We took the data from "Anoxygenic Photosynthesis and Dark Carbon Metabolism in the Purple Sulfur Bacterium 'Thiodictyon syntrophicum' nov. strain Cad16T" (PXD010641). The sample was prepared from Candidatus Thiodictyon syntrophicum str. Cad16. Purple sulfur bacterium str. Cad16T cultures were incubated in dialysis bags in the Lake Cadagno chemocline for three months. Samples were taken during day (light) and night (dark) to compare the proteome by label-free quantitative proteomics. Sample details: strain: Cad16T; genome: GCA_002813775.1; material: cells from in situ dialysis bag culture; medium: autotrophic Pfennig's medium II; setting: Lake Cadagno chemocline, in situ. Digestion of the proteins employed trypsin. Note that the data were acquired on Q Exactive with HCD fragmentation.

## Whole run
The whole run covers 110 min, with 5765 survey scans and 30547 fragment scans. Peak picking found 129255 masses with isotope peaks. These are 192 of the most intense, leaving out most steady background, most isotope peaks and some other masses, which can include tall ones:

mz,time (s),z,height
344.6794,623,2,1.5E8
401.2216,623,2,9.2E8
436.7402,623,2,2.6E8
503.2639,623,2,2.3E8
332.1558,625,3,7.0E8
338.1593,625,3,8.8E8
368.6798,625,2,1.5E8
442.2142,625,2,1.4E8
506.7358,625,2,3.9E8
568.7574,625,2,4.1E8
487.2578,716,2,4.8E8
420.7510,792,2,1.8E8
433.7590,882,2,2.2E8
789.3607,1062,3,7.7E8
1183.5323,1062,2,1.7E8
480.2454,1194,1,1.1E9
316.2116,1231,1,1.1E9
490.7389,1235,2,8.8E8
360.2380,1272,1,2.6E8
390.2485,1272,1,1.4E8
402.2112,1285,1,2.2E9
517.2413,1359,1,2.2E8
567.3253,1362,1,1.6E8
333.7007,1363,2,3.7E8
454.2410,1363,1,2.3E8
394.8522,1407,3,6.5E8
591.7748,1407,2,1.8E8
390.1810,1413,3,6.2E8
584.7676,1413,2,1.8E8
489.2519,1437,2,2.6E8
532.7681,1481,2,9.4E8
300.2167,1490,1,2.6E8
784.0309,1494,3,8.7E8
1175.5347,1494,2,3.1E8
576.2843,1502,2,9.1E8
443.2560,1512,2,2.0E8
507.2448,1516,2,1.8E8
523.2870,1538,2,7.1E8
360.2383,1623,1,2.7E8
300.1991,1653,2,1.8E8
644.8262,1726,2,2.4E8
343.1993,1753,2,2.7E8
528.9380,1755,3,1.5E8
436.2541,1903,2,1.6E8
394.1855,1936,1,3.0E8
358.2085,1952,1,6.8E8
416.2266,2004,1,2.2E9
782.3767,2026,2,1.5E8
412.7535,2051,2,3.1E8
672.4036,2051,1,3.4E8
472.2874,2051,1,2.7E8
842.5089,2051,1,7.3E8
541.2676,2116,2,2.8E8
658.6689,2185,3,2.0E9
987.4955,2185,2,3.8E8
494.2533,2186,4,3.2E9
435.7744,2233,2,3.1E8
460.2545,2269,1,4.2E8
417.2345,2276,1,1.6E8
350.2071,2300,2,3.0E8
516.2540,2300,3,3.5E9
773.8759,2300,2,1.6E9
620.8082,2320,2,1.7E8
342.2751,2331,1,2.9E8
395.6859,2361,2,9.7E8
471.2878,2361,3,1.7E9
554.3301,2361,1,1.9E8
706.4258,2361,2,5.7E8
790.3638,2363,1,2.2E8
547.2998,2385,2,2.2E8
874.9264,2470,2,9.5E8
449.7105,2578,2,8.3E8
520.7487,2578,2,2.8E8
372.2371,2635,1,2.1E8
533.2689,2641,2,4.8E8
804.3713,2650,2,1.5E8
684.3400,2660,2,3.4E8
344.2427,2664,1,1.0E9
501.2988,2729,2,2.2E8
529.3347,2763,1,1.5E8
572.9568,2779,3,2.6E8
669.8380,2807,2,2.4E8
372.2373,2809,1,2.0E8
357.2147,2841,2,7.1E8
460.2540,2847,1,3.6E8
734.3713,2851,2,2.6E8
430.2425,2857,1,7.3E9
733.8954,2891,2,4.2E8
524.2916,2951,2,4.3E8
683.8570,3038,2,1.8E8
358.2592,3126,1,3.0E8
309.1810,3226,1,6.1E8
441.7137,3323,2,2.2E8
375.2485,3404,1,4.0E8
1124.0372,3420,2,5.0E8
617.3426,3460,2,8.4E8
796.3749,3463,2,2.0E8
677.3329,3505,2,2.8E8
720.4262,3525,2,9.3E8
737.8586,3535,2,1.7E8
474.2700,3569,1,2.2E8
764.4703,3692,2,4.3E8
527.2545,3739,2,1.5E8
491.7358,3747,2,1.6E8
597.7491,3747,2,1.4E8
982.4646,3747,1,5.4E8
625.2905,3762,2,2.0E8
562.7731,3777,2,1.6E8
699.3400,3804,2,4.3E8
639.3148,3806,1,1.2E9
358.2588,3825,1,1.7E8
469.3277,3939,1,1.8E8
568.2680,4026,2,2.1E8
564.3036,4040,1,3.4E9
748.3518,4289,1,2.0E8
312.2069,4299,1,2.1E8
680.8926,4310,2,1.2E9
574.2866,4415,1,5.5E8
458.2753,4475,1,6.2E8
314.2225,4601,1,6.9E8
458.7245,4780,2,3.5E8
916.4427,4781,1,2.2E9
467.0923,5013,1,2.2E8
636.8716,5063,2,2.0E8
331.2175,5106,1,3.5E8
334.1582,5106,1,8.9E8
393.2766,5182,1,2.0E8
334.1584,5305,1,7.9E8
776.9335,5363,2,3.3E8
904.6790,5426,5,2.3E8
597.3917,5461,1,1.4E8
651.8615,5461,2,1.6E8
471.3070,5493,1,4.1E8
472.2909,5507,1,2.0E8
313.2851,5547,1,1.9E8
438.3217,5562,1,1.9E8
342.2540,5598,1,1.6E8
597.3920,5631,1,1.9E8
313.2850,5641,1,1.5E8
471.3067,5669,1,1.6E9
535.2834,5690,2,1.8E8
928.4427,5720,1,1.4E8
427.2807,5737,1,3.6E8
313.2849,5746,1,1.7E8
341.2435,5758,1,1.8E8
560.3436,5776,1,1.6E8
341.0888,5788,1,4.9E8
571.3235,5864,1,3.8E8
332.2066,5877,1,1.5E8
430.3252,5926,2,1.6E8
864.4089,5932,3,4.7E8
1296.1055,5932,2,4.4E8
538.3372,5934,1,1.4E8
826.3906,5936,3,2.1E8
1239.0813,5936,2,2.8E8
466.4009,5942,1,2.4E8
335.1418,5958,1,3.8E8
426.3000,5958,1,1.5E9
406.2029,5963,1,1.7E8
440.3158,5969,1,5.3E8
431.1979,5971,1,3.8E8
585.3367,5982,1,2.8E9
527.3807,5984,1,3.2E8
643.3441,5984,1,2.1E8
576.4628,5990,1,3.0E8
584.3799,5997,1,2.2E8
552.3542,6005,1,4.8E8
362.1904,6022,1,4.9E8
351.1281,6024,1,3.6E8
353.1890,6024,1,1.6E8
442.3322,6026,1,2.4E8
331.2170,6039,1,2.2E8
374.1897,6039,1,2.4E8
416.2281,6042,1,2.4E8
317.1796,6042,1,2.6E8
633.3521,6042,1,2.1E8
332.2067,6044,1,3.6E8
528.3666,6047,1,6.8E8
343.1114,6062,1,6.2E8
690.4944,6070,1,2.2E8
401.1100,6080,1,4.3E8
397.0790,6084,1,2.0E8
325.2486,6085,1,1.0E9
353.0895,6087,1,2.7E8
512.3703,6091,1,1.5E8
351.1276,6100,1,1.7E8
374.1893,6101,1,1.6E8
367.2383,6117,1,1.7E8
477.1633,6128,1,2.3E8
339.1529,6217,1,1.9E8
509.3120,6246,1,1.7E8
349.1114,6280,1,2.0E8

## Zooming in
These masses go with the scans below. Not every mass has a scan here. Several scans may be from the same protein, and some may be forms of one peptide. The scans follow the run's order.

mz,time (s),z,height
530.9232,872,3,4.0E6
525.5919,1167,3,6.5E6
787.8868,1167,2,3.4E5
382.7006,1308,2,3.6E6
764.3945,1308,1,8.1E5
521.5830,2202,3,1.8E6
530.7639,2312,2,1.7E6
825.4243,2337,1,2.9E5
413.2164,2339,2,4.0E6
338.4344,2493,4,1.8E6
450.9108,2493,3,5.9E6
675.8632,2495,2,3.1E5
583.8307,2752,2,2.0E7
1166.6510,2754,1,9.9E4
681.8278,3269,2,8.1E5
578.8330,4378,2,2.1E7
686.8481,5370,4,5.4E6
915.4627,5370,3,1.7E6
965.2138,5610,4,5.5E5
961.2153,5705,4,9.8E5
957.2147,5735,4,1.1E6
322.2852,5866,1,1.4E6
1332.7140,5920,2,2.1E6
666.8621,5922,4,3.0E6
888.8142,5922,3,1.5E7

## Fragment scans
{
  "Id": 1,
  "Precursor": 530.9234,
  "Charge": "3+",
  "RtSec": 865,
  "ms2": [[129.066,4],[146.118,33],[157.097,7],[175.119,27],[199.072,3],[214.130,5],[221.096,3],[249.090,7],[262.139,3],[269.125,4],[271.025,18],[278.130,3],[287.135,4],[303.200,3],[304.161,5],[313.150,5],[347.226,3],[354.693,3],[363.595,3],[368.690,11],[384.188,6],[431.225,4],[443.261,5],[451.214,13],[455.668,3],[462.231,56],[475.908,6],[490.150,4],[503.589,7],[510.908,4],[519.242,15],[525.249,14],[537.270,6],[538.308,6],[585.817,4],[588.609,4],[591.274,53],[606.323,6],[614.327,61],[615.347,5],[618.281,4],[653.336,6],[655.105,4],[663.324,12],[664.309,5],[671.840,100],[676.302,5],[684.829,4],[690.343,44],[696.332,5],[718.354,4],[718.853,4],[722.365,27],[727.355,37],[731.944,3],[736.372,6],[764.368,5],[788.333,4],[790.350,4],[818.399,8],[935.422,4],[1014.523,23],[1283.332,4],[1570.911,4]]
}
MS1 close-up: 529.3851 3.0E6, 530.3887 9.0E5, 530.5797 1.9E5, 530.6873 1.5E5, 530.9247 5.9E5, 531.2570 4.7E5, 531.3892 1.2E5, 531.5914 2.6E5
Rank 1: M(+15.99)TDGRPVQVEGTER
Assignment confidence: very high, 99%
Not ruled out: nothing close
Source protein: Glutamate synthase (THSYN_22505, A0A2K8UD26, Candidatus Thiodictyon)
Fragment ions:
  175.12 y(1)
  304.16 y(2)
  462.23 y(4)
  591.27 y(5)
  690.34 y(6)
  818.40 y(7)
  1014.52 y(9)
  585.82 y(10)(2+)
  614.33 y(11)(2+)
  671.84 y(12)(2+)
  722.37 y(13)(2+)
  249.09 b(2)
  451.21 b(8)(2+)
  287.14 y(2)-17
  663.32 y(12)-17(2+)
  221.10 a(2)
  525.25 precursor-17(3+)
  214.13 GR internal

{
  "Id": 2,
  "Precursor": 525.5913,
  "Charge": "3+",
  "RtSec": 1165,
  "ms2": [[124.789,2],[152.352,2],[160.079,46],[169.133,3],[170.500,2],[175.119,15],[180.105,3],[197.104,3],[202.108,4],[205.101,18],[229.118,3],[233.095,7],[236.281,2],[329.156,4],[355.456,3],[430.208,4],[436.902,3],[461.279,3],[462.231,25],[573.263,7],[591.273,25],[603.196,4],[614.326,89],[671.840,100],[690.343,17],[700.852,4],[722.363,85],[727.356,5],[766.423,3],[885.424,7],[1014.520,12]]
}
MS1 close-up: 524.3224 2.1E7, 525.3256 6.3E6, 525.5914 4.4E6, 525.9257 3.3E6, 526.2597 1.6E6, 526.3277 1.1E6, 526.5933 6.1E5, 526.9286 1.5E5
Compared with scan 1, this peptide measures about 16.00 Da lighter. Recurring here: that scan's y(1), y(4), y(5), y(6), y(9), y(11)(2+), y(12)(2+) and y(13)(2+). Moved by the same mass: scan 1's b(2) to 233.10.
Rank 1: MTDGRPVQVEGTER
Assignment confidence: very high, 99%
Not ruled out: nothing close
Source protein: Glutamate synthase (THSYN_22505, A0A2K8UD26, Candidatus Thiodictyon)
Fragment ions:
  175.12 y(1)
  462.23 y(4)
  591.27 y(5)
  690.34 y(6)
  1014.52 y(9)
  614.33 y(11)(2+)
  671.84 y(12)(2+)
  722.36 y(13)(2+)
  233.10 b(2)
  885.42 b(8)
  573.26 y(5)-18
  205.10 a(2)
  229.12 VE internal
  329.16 DGR internal
  430.21 TDGR internal

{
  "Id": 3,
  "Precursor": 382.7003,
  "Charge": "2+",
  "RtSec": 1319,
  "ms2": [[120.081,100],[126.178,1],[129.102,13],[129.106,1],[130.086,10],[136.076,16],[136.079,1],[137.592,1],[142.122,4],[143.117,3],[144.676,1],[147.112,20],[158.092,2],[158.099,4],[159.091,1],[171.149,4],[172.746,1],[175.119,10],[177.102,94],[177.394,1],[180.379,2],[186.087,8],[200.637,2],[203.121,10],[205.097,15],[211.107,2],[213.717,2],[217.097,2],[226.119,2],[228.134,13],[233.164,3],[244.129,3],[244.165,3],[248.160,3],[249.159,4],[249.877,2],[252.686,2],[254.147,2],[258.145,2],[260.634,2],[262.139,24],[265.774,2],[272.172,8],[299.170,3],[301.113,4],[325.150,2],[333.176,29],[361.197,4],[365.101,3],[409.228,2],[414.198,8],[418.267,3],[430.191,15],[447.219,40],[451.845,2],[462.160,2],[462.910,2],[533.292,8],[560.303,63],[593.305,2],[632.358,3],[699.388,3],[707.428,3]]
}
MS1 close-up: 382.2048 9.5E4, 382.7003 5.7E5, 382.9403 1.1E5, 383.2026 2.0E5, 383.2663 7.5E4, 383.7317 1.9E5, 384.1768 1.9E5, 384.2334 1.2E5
Rank 1: GFINADK
Assignment confidence: very high, 99%
Not ruled out: nothing close
Source protein: Glutamate synthase (THSYN_22505, A0A2K8UD26, Candidatus Thiodictyon)
Fragment ions:
  147.11 y(1)
  262.14 y(2)
  333.18 y(3)
  447.22 y(4)
  560.30 y(5)
  205.10 b(2)
  129.10 y(1)-18
  130.09 y(1)-17
  244.13 y(2)-18
  430.19 y(4)-17
  177.10 a(2)
  158.09 NA-28 internal
  186.09 NA internal
  228.13 IN internal
  299.17 INA internal
  301.11 NAD internal
  414.20 INAD internal
  120.08 imm(F)

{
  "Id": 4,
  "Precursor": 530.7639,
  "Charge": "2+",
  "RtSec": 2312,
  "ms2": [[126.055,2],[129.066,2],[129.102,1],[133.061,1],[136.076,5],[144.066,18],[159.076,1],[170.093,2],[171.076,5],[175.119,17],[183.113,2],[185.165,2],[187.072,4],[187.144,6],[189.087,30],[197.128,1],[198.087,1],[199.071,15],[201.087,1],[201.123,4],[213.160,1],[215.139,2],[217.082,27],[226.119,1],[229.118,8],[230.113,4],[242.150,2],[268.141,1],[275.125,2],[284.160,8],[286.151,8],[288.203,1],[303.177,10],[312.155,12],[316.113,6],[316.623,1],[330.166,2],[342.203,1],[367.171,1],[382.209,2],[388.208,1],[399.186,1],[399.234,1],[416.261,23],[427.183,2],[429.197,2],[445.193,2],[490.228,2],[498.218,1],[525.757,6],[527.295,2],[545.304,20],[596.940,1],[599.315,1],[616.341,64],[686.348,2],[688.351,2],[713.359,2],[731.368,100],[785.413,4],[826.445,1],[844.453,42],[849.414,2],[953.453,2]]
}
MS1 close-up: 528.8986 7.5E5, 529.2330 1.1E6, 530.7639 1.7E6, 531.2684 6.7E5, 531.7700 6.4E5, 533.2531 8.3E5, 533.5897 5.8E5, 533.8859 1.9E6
Rank 1: DTLDAEIQR
Assignment confidence: high, 90%
Not ruled out: nothing close
Source protein: Glutamate synthase (THSYN_22505, A0A2K8UD26, Candidatus Thiodictyon)
Fragment ions:
  175.12 y(1)
  303.18 y(2)
  416.26 y(3)
  545.30 y(4)
  616.34 y(5)
  731.37 y(6)
  844.45 y(7)
  217.08 b(2)
  330.17 b(3)
  445.19 b(4)
  286.15 y(2)-17
  399.23 y(3)-17
  527.30 y(4)-18
  599.32 y(5)-17
  713.36 y(6)-18
  826.45 y(7)-18
  199.07 b(2)-18
  312.16 b(3)-18
  427.18 b(4)-18
  498.22 b(5)-18
  189.09 a(2)
  159.08 DA-28 internal
  187.07 DA internal
  187.14 TL-28 internal
  197.13 TL-18 internal
  201.09 AE internal
  201.12 LD-28 internal
  215.14 TL internal
  229.12 LD internal
  242.15 IQ internal
  316.11 DAE internal
  429.20 LDAE internal

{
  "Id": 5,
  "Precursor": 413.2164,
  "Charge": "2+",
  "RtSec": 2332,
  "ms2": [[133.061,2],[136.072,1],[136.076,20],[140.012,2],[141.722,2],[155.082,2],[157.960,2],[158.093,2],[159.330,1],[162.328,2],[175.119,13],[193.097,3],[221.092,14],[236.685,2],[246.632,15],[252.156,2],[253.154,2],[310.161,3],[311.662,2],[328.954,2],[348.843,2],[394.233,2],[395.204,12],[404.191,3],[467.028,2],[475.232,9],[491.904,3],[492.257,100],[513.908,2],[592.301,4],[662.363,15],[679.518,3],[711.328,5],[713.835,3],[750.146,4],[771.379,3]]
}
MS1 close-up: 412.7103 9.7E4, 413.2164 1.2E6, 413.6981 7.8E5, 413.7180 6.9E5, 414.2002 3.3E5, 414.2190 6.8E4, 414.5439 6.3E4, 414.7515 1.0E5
Rank 1: YGIPGYR
Assignment confidence: very high, 99%
Not ruled out: nothing close
Source protein: Glutamate synthase (THSYN_22505, A0A2K8UD26, Candidatus Thiodictyon)
Fragment ions:
  175.12 y(1)
  395.20 y(3)
  492.26 y(4)
  246.63 y(4)(2+)
  662.36 y(6)
  221.09 b(2)
  158.09 y(1)-17
  475.23 y(4)-17
  193.10 a(2)
  155.08 PG internal
  136.08 imm(Y)

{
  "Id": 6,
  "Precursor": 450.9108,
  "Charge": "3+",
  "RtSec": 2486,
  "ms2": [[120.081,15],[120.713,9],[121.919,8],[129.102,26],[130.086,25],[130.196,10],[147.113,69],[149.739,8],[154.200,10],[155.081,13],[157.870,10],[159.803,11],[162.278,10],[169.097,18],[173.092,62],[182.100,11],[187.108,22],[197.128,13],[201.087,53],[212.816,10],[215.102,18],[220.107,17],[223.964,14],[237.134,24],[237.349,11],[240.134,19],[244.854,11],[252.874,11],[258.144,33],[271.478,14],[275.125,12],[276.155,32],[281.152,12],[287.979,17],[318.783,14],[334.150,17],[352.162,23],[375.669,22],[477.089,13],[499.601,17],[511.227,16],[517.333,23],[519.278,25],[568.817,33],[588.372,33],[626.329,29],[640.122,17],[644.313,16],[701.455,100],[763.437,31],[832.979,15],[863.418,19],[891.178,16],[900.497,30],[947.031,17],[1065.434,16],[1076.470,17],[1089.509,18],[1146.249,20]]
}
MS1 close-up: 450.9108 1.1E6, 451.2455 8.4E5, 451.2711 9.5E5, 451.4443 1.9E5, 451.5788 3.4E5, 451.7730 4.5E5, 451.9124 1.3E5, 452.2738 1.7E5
Rank 1: VDVHHFNLLEK
Assignment confidence: very high, 99%
Not ruled out: nothing close
Source protein: Glutamate synthase (THSYN_22505, A0A2K8UD26, Candidatus Thiodictyon)
Fragment ions:
  147.11 y(1)
  276.16 y(2)
  763.44 y(6)
  900.50 y(7)
  519.28 y(8)(2+)
  568.82 y(9)(2+)
  626.33 y(10)(2+)
  215.10 b(2)
  129.10 y(1)-18
  130.09 y(1)-17
  258.14 y(2)-18
  187.11 a(2)
  352.16 DVH internal
  120.08 imm(F)

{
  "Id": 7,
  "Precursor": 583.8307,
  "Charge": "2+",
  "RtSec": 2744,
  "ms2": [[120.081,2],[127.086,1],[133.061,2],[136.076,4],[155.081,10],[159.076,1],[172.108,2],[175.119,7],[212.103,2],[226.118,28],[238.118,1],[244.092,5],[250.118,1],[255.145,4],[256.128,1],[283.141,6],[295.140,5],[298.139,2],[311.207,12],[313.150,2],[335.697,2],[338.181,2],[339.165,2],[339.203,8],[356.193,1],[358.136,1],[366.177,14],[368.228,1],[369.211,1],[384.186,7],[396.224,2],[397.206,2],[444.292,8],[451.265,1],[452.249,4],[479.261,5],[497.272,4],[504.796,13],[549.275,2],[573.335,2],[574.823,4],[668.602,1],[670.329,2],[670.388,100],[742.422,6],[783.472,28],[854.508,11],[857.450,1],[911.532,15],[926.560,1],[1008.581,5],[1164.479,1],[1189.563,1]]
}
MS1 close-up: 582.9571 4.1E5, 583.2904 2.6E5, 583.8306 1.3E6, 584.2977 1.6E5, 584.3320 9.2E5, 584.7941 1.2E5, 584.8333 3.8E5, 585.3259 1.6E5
Rank 1: TGPGALPEAVVR
Assignment confidence: very high, 99%
Not ruled out: nothing close
Source protein: Glutamate synthase (THSYN_22505, A0A2K8UD26, Candidatus Thiodictyon)
Fragment ions:
  175.12 y(1)
  444.29 y(4)
  573.34 y(5)
  670.39 y(6)
  335.70 y(6)(2+)
  783.47 y(7)
  854.51 y(8)
  911.53 y(9)
  1008.58 y(10)
  504.80 y(10)(2+)
  159.08 b(2)
  256.13 b(3)
  313.15 b(4)
  384.19 b(5)
  497.27 b(6)
  238.12 b(3)-18
  295.14 b(4)-18
  366.18 b(5)-18
  479.26 b(6)-18
  356.19 a(5)
  574.82 precursor-18(2+)
  127.09 GP-28 internal
  155.08 GP internal
  212.10 GPG internal
  226.12 PGA internal
  283.14 GPGA internal
  298.14 PEA internal
  339.20 PGAL internal
  397.21 PEAV internal

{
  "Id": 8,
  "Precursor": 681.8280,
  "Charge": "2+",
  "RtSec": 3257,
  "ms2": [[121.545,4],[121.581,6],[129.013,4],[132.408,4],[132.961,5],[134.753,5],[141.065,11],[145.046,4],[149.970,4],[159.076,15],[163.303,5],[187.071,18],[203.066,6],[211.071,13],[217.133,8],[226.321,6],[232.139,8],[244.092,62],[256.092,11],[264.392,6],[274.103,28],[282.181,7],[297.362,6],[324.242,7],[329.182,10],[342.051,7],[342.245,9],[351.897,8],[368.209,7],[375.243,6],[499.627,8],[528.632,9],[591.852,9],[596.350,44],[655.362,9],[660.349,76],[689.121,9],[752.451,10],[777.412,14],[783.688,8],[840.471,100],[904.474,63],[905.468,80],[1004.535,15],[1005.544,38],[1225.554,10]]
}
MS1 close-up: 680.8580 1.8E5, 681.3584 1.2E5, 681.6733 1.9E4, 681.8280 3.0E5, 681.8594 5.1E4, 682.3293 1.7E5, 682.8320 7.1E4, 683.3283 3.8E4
Rank 1: ASDANPFPALM(+15.99)GR
Assignment confidence: high, 90%
Not ruled out: nothing close
Source protein: Glutamate synthase (THSYN_22505, A0A2K8UD26, Candidatus Thiodictyon)
Fragment ions:
  232.14 y(2)
  660.35 y(6)
  904.47 y(8)
  159.08 b(2)
  274.10 b(3)
  596.35 y(6)-64
  840.47 y(8)-64
  141.07 b(2)-18
  256.09 b(3)-18
  282.18 PAL internal
Further peaks fit a co-eluting peptide: DAGLVQTTSEALR/2 at m/z 680.86, with b(2) 187.07, b(3) 244.09, y(7) 777.41, y(8) 905.47, y(9) 1004.54

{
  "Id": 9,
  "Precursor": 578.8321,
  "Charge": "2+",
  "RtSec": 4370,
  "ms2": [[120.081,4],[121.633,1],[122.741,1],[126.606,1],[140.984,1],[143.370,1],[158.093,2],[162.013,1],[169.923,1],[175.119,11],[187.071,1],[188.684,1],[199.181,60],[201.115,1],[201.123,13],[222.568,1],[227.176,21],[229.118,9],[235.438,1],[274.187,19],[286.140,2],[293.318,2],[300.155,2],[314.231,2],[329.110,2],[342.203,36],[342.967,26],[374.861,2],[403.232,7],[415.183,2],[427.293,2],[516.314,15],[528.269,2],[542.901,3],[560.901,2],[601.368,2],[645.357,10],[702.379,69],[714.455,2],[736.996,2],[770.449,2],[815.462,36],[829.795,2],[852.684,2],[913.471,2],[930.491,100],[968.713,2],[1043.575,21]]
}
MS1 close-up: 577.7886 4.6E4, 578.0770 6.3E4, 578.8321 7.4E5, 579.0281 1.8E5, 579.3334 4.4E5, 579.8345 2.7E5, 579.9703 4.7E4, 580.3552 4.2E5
Rank 1: ILDLGEIEVR
Assignment confidence: very high, 99%
Not ruled out: nothing close
Source protein: Glutamate synthase (THSYN_22505, A0A2K8UD26, Candidatus Thiodictyon)
Fragment ions:
  175.12 y(1)
  274.19 y(2)
  403.23 y(3)
  516.31 y(4)
  645.36 y(5)
  702.38 y(6)
  815.46 y(7)
  930.49 y(8)
  1043.58 y(9)
  227.18 b(2)
  342.20 b(3)
  158.09 y(1)-17
  913.47 y(8)-17
  199.18 a(2)
  187.07 GE internal
  201.12 LD-28 internal
  229.12 LD internal
  286.14 DLG internal
  300.16 LGE internal
  415.18 DLGE internal

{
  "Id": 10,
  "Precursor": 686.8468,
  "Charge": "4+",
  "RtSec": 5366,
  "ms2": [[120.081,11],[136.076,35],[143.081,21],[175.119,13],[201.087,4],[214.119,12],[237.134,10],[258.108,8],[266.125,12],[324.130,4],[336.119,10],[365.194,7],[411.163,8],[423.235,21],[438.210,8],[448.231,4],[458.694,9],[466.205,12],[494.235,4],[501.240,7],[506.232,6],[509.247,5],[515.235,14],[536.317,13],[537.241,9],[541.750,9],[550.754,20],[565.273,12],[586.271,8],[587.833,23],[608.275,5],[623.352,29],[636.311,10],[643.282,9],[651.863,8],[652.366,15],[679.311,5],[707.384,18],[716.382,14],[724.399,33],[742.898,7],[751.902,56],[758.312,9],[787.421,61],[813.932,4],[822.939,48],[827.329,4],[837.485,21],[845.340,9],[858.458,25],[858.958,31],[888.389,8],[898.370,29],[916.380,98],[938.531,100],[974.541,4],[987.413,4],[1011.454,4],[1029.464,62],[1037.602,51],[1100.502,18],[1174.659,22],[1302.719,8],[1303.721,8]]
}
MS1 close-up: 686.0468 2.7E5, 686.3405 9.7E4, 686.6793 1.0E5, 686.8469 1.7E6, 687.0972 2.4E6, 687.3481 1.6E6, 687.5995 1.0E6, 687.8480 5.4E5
Rank 1: DGYVAHDSALAAAAEGAHVTLTSLFTR
Assignment confidence: very high, 99%
Not ruled out: nothing close
Source protein: Glutamate synthase (THSYN_22505, A0A2K8UD26, Candidatus Thiodictyon)
Fragment ions:
  175.12 y(1)
  423.24 y(3)
  536.32 y(4)
  623.35 y(5)
  724.40 y(6)
  837.49 y(7)
  938.53 y(8)
  1037.60 y(9)
  1174.66 y(10)
  587.83 y(10)(2+)
  1302.72 y(12)
  651.86 y(12)(2+)
  716.38 y(13)(2+)
  751.90 y(14)(2+)
  787.42 y(15)(2+)
  822.94 y(16)(2+)
  858.46 y(17)(2+)
  336.12 b(3)
  643.28 b(6)
  758.31 b(7)
  845.34 b(8)
  916.38 b(9)
  458.69 b(9)(2+)
  1029.46 b(10)
  515.24 b(10)(2+)
  1100.50 b(11)
  550.75 b(11)(2+)
  586.27 b(12)(2+)
  742.90 y(14)-18(2+)
  813.93 y(16)-18(2+)
  827.33 b(8)-18
  898.37 b(9)-18
  1011.45 b(10)-18
  541.75 b(11)-18(2+)
  888.39 a(9)
  143.08 AA internal
  201.09 AE internal
  214.12 AAA internal
  237.13 HV internal
  258.11 AEG internal
  266.13 GAH internal
  324.13 AHD internal
  365.19 GAHV internal
  411.16 AHDS internal
  120.08 imm(F)
  136.08 imm(Y)
  858.96 y(17)(2+)+i
  1303.72 y(12)+i

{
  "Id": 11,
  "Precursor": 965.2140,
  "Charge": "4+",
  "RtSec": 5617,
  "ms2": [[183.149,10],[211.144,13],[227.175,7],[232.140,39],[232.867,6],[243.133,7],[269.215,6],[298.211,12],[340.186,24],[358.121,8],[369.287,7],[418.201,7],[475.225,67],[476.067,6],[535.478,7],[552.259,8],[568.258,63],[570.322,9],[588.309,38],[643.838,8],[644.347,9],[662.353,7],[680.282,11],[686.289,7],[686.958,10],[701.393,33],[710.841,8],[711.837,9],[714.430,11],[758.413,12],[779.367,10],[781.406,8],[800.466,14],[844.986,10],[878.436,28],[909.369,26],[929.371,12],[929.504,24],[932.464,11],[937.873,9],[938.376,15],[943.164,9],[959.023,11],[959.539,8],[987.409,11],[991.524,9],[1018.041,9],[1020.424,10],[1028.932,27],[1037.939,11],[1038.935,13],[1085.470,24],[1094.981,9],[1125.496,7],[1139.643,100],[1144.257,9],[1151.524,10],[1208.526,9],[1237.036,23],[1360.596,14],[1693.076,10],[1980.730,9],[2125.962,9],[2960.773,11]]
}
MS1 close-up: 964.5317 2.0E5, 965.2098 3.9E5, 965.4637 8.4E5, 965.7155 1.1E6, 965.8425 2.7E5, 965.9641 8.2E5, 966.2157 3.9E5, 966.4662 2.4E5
Rank 1: EAM(+15.99)TASEHEVHDATYEGVTILDGVM(+15.99)PLEVLLGADGR
Assignment confidence: high, 90%
Not ruled out: nothing close
Source protein: Glutamate synthase (THSYN_22505, A0A2K8UD26, Candidatus Thiodictyon)
Fragment ions:
  232.14 y(2)
  418.20 y(4)
  475.23 y(5)
  588.31 y(6)
  701.39 y(7)
  800.47 y(8)
  929.50 y(9)
  1139.64 y(11)
  570.32 y(11)(2+)
  643.84 y(12)(2+)
  909.37 b(16)(2+)
  937.87 b(17)(2+)
  987.41 b(18)(2+)
  1037.94 b(19)(2+)
  1208.53 b(22)(2+)
  1237.04 b(23)(2+)
  938.38 b(9)-64
  1028.93 b(19)-18(2+)
  1085.47 b(20)-18(2+)
  183.15 PL-28 internal
  211.14 PL internal
  227.18 IL internal
  243.13 LE internal
  340.19 PLE internal

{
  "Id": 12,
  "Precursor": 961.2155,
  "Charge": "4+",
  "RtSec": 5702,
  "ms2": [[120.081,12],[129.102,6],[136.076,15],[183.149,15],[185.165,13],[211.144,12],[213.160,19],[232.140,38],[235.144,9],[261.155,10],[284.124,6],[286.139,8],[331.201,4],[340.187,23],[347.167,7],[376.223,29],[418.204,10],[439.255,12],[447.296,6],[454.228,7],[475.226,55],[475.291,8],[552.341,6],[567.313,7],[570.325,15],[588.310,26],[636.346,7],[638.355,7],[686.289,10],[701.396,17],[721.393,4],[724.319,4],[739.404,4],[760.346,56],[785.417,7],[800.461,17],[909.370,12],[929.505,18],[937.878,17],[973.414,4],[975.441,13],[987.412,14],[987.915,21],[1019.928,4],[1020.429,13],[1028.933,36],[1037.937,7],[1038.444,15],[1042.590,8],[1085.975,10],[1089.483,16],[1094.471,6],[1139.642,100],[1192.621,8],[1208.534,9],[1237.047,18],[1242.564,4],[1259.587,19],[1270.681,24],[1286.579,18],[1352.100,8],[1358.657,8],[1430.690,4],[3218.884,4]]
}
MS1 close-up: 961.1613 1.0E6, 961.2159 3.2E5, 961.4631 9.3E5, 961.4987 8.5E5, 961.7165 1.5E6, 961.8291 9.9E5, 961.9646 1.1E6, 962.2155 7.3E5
Relative to scan 11, the neutral mass is about 15.99 Da lighter. The peaks in common include that scan's y(4), y(5), y(6), y(7), y(8), y(9), y(11) and y(11)(2+).
Rank 1: EAM(+15.99)TASEHEVHDATYEGVTILDGVMPLEVLLGADGR
Assignment confidence: very high, 98%
Not ruled out: nothing close
Source protein: Glutamate synthase (THSYN_22505, A0A2K8UD26, Candidatus Thiodictyon)
Fragment ions:
  232.14 y(2)
  347.17 y(3)
  418.20 y(4)
  475.23 y(5)
  588.31 y(6)
  701.40 y(7)
  800.46 y(8)
  929.51 y(9)
  1042.59 y(10)
  1139.64 y(11)
  570.33 y(11)(2+)
  1270.68 y(12)
  909.37 b(16)(2+)
  937.88 b(17)(2+)
  987.41 b(18)(2+)
  1037.94 b(19)(2+)
  1094.47 b(20)(2+)
  1208.53 b(22)(2+)
  1237.05 b(23)(2+)
  1286.58 b(24)(2+)
  1352.10 b(25)(2+)
  284.12 b(3)-64
  1028.93 b(19)-18(2+)
  183.15 PL-28 internal
  185.17 VL-28 internal
  211.14 PL internal
  213.16 VL internal
  286.14 EGV internal
  340.19 PLE internal
  439.26 PLEV internal
  552.34 PLEVL internal
  136.08 imm(Y)
  987.92 b(18)(2+)+i
  1038.44 b(19)(2+)+i

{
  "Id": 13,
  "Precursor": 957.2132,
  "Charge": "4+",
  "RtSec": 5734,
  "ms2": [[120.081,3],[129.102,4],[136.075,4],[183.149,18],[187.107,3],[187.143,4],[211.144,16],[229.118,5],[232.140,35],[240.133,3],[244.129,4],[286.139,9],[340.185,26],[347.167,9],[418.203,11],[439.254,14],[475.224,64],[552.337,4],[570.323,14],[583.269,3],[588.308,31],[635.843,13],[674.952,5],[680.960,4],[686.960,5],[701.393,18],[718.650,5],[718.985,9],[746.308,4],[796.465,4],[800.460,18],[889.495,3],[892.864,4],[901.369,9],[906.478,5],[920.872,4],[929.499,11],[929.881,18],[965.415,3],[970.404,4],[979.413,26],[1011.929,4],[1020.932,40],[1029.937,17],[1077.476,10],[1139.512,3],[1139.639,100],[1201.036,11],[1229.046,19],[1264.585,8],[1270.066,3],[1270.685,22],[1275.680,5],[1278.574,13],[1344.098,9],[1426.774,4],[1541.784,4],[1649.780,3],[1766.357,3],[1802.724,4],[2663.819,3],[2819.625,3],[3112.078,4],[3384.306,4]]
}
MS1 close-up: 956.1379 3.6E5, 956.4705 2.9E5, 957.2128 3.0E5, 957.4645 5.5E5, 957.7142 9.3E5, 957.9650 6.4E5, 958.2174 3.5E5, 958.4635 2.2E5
Compared with scan 12, the neutral mass is about 16.01 Da lighter. Recurring here: scan 12's y(5), y(6), y(7), y(8), y(9), y(11), y(11)(2+) and y(12). Moved by the same mass, divided by the ion's charge: scan 12's b(16)(2+) to 901.37, b(17)(2+) to 929.88, b(18)(2+) to 979.41, b(19)(2+) to 1029.94, b(23)(2+) to 1229.05.
Rank 1: EAMTASEHEVHDATYEGVTILDGVMPLEVLLGADGR
Assignment confidence: high, 90%
Not ruled out: nothing close
Source protein: Glutamate synthase (THSYN_22505, A0A2K8UD26, Candidatus Thiodictyon)
Fragment ions:
  232.14 y(2)
  347.17 y(3)
  418.20 y(4)
  475.22 y(5)
  588.31 y(6)
  701.39 y(7)
  800.46 y(8)
  929.50 y(9)
  1139.64 y(11)
  570.32 y(11)(2+)
  1270.69 y(12)
  635.84 y(12)(2+)
  1426.77 y(14)
  1541.78 y(15)
  901.37 b(16)(2+)
  929.88 b(17)(2+)
  979.41 b(18)(2+)
  1029.94 b(19)(2+)
  686.96 b(19)(3+)
  1229.05 b(23)(2+)
  1278.57 b(24)(2+)
  1344.10 b(25)(2+)
  746.31 b(14)-18(2+)
  920.87 b(17)-18(2+)
  970.40 b(18)-18(2+)
  1020.93 b(19)-18(2+)
  1077.48 b(20)-18(2+)
  183.15 PL-28 internal
  211.14 PL internal
  229.12 EV internal
  286.14 EGV internal
  340.19 PLE internal
  439.25 PLEV internal
  552.34 PLEVL internal
  136.08 imm(Y)

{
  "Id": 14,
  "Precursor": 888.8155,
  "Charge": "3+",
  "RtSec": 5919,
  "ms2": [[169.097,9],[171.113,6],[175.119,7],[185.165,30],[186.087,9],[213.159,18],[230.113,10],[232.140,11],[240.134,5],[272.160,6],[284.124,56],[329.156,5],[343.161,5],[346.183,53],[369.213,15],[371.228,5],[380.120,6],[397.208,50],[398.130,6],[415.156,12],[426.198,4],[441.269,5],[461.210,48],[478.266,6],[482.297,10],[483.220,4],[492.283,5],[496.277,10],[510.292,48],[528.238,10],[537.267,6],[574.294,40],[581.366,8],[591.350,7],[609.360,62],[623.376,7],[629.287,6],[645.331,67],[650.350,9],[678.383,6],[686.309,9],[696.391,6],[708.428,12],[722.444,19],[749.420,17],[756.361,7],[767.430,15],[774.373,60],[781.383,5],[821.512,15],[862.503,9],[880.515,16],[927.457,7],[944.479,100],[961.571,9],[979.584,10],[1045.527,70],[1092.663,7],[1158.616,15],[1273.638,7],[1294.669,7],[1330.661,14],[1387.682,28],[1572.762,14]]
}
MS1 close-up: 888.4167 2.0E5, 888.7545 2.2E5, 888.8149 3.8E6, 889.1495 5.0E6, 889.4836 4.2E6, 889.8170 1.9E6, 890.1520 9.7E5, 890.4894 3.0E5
Rank 1: VLPADLIVSAIGQGGDLTGLEALDNGR
Assignment confidence: very high, 99%
Not ruled out: nothing close
Source protein: Glutamate synthase (THSYN_22505, A0A2K8UD26, Candidatus Thiodictyon)
Fragment ions:
  175.12 y(1)
  232.14 y(2)
  346.18 y(3)
  461.21 y(4)
  574.29 y(5)
  645.33 y(6)
  774.37 y(7)
  944.48 y(9)
  1045.53 y(10)
  1158.62 y(11)
  1273.64 y(12)
  1330.66 y(13)
  1387.68 y(14)
  1572.76 y(16)
  213.16 b(2)
  496.28 b(5)
  609.36 b(6)
  722.44 b(7)
  821.51 b(8)
  979.58 b(10)
  1092.66 b(11)
  329.16 y(3)-17
  756.36 y(7)-18
  927.46 y(9)-17
  478.27 b(5)-18
  591.35 b(6)-18
  961.57 b(10)-18
  185.17 a(2)
  581.37 a(6)
  169.10 PA internal
  171.11 IG internal
  186.09 GQ internal
  272.16 SAI internal
  284.12 PAD internal
  343.16 LDN internal
  371.23 IVSA internal
  397.21 LPAD internal
  441.27 DLIV internal
  510.29 PADLI internal

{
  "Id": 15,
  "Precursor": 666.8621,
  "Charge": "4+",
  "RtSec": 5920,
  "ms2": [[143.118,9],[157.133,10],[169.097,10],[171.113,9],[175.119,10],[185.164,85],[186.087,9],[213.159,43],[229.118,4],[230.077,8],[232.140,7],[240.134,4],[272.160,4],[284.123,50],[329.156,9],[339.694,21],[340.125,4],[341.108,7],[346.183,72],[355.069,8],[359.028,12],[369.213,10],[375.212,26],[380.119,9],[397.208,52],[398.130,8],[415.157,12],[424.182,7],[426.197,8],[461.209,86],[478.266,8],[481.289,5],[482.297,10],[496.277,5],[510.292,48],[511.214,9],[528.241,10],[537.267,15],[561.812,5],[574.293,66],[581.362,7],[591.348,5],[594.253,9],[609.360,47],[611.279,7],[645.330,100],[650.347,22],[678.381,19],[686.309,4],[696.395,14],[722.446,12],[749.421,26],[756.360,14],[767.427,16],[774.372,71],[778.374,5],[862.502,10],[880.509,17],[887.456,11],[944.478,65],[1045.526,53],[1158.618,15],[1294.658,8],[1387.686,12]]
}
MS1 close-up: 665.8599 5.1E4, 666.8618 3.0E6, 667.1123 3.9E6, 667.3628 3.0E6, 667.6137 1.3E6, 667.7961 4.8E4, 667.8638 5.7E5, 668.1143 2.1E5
The same neutral mass as scan 14, in a different charge state and at about the same time. The peaks in common include that scan's y(4), y(5), y(6), y(7), y(9), y(10), y(11) and y(14).
Rank 1: VLPADLIVSAIGQGGDLTGLEALDNGR
Assignment confidence: very high, 99%
Not ruled out: nothing close
Source protein: Glutamate synthase (THSYN_22505, A0A2K8UD26, Candidatus Thiodictyon)
Fragment ions:
  175.12 y(1)
  232.14 y(2)
  346.18 y(3)
  461.21 y(4)
  574.29 y(5)
  645.33 y(6)
  774.37 y(7)
  887.46 y(8)
  944.48 y(9)
  1045.53 y(10)
  1158.62 y(11)
  1387.69 y(14)
  213.16 b(2)
  496.28 b(5)
  609.36 b(6)
  722.45 b(7)
  329.16 y(3)-17
  756.36 y(7)-18
  778.37 y(16)-17(2+)
  478.27 b(5)-18
  591.35 b(6)-18
  185.16 a(2)
  581.36 a(6)
  143.12 IG-28 internal
  169.10 PA internal
  171.11 IG internal
  186.09 GQ internal
  229.12 DL internal
  230.08 DN internal
  272.16 SAI internal
  284.12 PAD internal
  397.21 LPAD internal
  510.29 PADLI internal

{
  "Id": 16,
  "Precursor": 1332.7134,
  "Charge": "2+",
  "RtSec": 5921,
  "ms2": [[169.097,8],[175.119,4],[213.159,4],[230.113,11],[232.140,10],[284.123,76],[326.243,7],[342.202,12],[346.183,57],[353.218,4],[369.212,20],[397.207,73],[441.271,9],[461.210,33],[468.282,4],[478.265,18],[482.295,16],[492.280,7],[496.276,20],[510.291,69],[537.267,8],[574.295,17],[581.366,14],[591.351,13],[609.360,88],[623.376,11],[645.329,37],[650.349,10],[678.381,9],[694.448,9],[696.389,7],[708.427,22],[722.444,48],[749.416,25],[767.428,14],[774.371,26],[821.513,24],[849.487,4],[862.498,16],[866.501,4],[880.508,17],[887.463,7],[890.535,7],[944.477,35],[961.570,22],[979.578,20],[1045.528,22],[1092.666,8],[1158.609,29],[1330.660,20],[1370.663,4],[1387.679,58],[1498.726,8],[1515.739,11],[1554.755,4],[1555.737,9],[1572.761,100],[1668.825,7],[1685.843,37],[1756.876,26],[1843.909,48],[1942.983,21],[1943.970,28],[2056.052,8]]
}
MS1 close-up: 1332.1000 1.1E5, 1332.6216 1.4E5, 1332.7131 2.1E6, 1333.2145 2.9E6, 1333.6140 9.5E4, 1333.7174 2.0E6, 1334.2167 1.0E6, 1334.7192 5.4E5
The same neutral mass as scan 15, in a different charge state and at about the same time. Shared peaks include scan 15's y(5), y(6), y(7), y(8), y(9), y(10), y(11) and y(14).
Rank 1: VLPADLIVSAIGQGGDLTGLEALDNGR
Assignment confidence: very high, 99%
Not ruled out: nothing close
Source protein: Glutamate synthase (THSYN_22505, A0A2K8UD26, Candidatus Thiodictyon)
Fragment ions:
  175.12 y(1)
  232.14 y(2)
  346.18 y(3)
  461.21 y(4)
  574.30 y(5)
  645.33 y(6)
  774.37 y(7)
  887.46 y(8)
  944.48 y(9)
  1045.53 y(10)
  1158.61 y(11)
  1330.66 y(13)
  1387.68 y(14)
  1515.74 y(15)
  1572.76 y(16)
  1685.84 y(17)
  1756.88 y(18)
  1843.91 y(19)
  1942.98 y(20)
  2056.05 y(21)
  213.16 b(2)
  496.28 b(5)
  609.36 b(6)
  722.44 b(7)
  821.51 b(8)
  979.58 b(10)
  1092.67 b(11)
  1370.66 y(14)-17
  1554.76 y(16)-18
  1555.74 y(16)-17
  1668.83 y(17)-17
  478.27 b(5)-18
  591.35 b(6)-18
  890.54 b(9)-18
  961.57 b(10)-18
  468.28 a(5)
  581.37 a(6)
  694.45 a(7)
  169.10 PA internal
  284.12 PAD internal
  326.24 LIV internal
  342.20 DLI internal
  397.21 LPAD internal
  441.27 DLIV internal
  510.29 PADLI internal
  1943.97 y(20)+i

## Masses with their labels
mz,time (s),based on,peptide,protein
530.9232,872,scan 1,M(+15.99)TDGRPVQVEGTER,Glutamate synthase (A0A2K8UD26)
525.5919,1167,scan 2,MTDGRPVQVEGTER,Glutamate synthase (A0A2K8UD26)
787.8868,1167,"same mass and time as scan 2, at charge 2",MTDGRPVQVEGTER,Glutamate synthase (A0A2K8UD26)
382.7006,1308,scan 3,GFINADK,Glutamate synthase (A0A2K8UD26)
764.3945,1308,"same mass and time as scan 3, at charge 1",GFINADK,Glutamate synthase (A0A2K8UD26)
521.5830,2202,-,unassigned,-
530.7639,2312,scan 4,DTLDAEIQR,Glutamate synthase (A0A2K8UD26)
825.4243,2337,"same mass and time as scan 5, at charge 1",YGIPGYR,Glutamate synthase (A0A2K8UD26)
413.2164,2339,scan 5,YGIPGYR,Glutamate synthase (A0A2K8UD26)
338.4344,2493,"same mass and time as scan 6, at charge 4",VDVHHFNLLEK,Glutamate synthase (A0A2K8UD26)
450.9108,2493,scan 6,VDVHHFNLLEK,Glutamate synthase (A0A2K8UD26)
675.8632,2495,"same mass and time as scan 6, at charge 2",VDVHHFNLLEK,Glutamate synthase (A0A2K8UD26)
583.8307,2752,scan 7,TGPGALPEAVVR,Glutamate synthase (A0A2K8UD26)
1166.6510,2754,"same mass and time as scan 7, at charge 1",TGPGALPEAVVR,Glutamate synthase (A0A2K8UD26)
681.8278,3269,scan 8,ASDANPFPALM(+15.99)GR,Glutamate synthase (A0A2K8UD26)
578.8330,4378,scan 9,ILDLGEIEVR,Glutamate synthase (A0A2K8UD26)
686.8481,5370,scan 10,DGYVAHDSALAAAAEGAHVTLTSLFTR,Glutamate synthase (A0A2K8UD26)
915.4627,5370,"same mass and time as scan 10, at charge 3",DGYVAHDSALAAAAEGAHVTLTSLFTR,Glutamate synthase (A0A2K8UD26)
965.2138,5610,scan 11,EAM(+15.99)TASEHEVHDATYEGVTILDGVM(+15.99)PLEVLLGADGR,Glutamate synthase (A0A2K8UD26)
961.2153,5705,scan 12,EAM(+15.99)TASEHEVHDATYEGVTILDGVMPLEVLLGADGR,Glutamate synthase (A0A2K8UD26)
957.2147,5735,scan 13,EAMTASEHEVHDATYEGVTILDGVMPLEVLLGADGR,Glutamate synthase (A0A2K8UD26)
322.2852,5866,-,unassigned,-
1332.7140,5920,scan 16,VLPADLIVSAIGQGGDLTGLEALDNGR,Glutamate synthase (A0A2K8UD26)
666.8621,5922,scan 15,VLPADLIVSAIGQGGDLTGLEALDNGR,Glutamate synthase (A0A2K8UD26)
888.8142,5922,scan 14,VLPADLIVSAIGQGGDLTGLEALDNGR,Glutamate synthase (A0A2K8UD26)

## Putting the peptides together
- Scans 1, 2, 3, 4, 5, 6, 7, 8, 9, 10, 11, 12, 13, 14, 15 and 16: 11 peptides of Glutamate synthase (THSYN_22505, A0A2K8UD26, Candidatus Thiodictyon). These scans cover residues 87-99, 187-193, 197-215, 306-380, 391-438 and 489-499 of its 654 residues.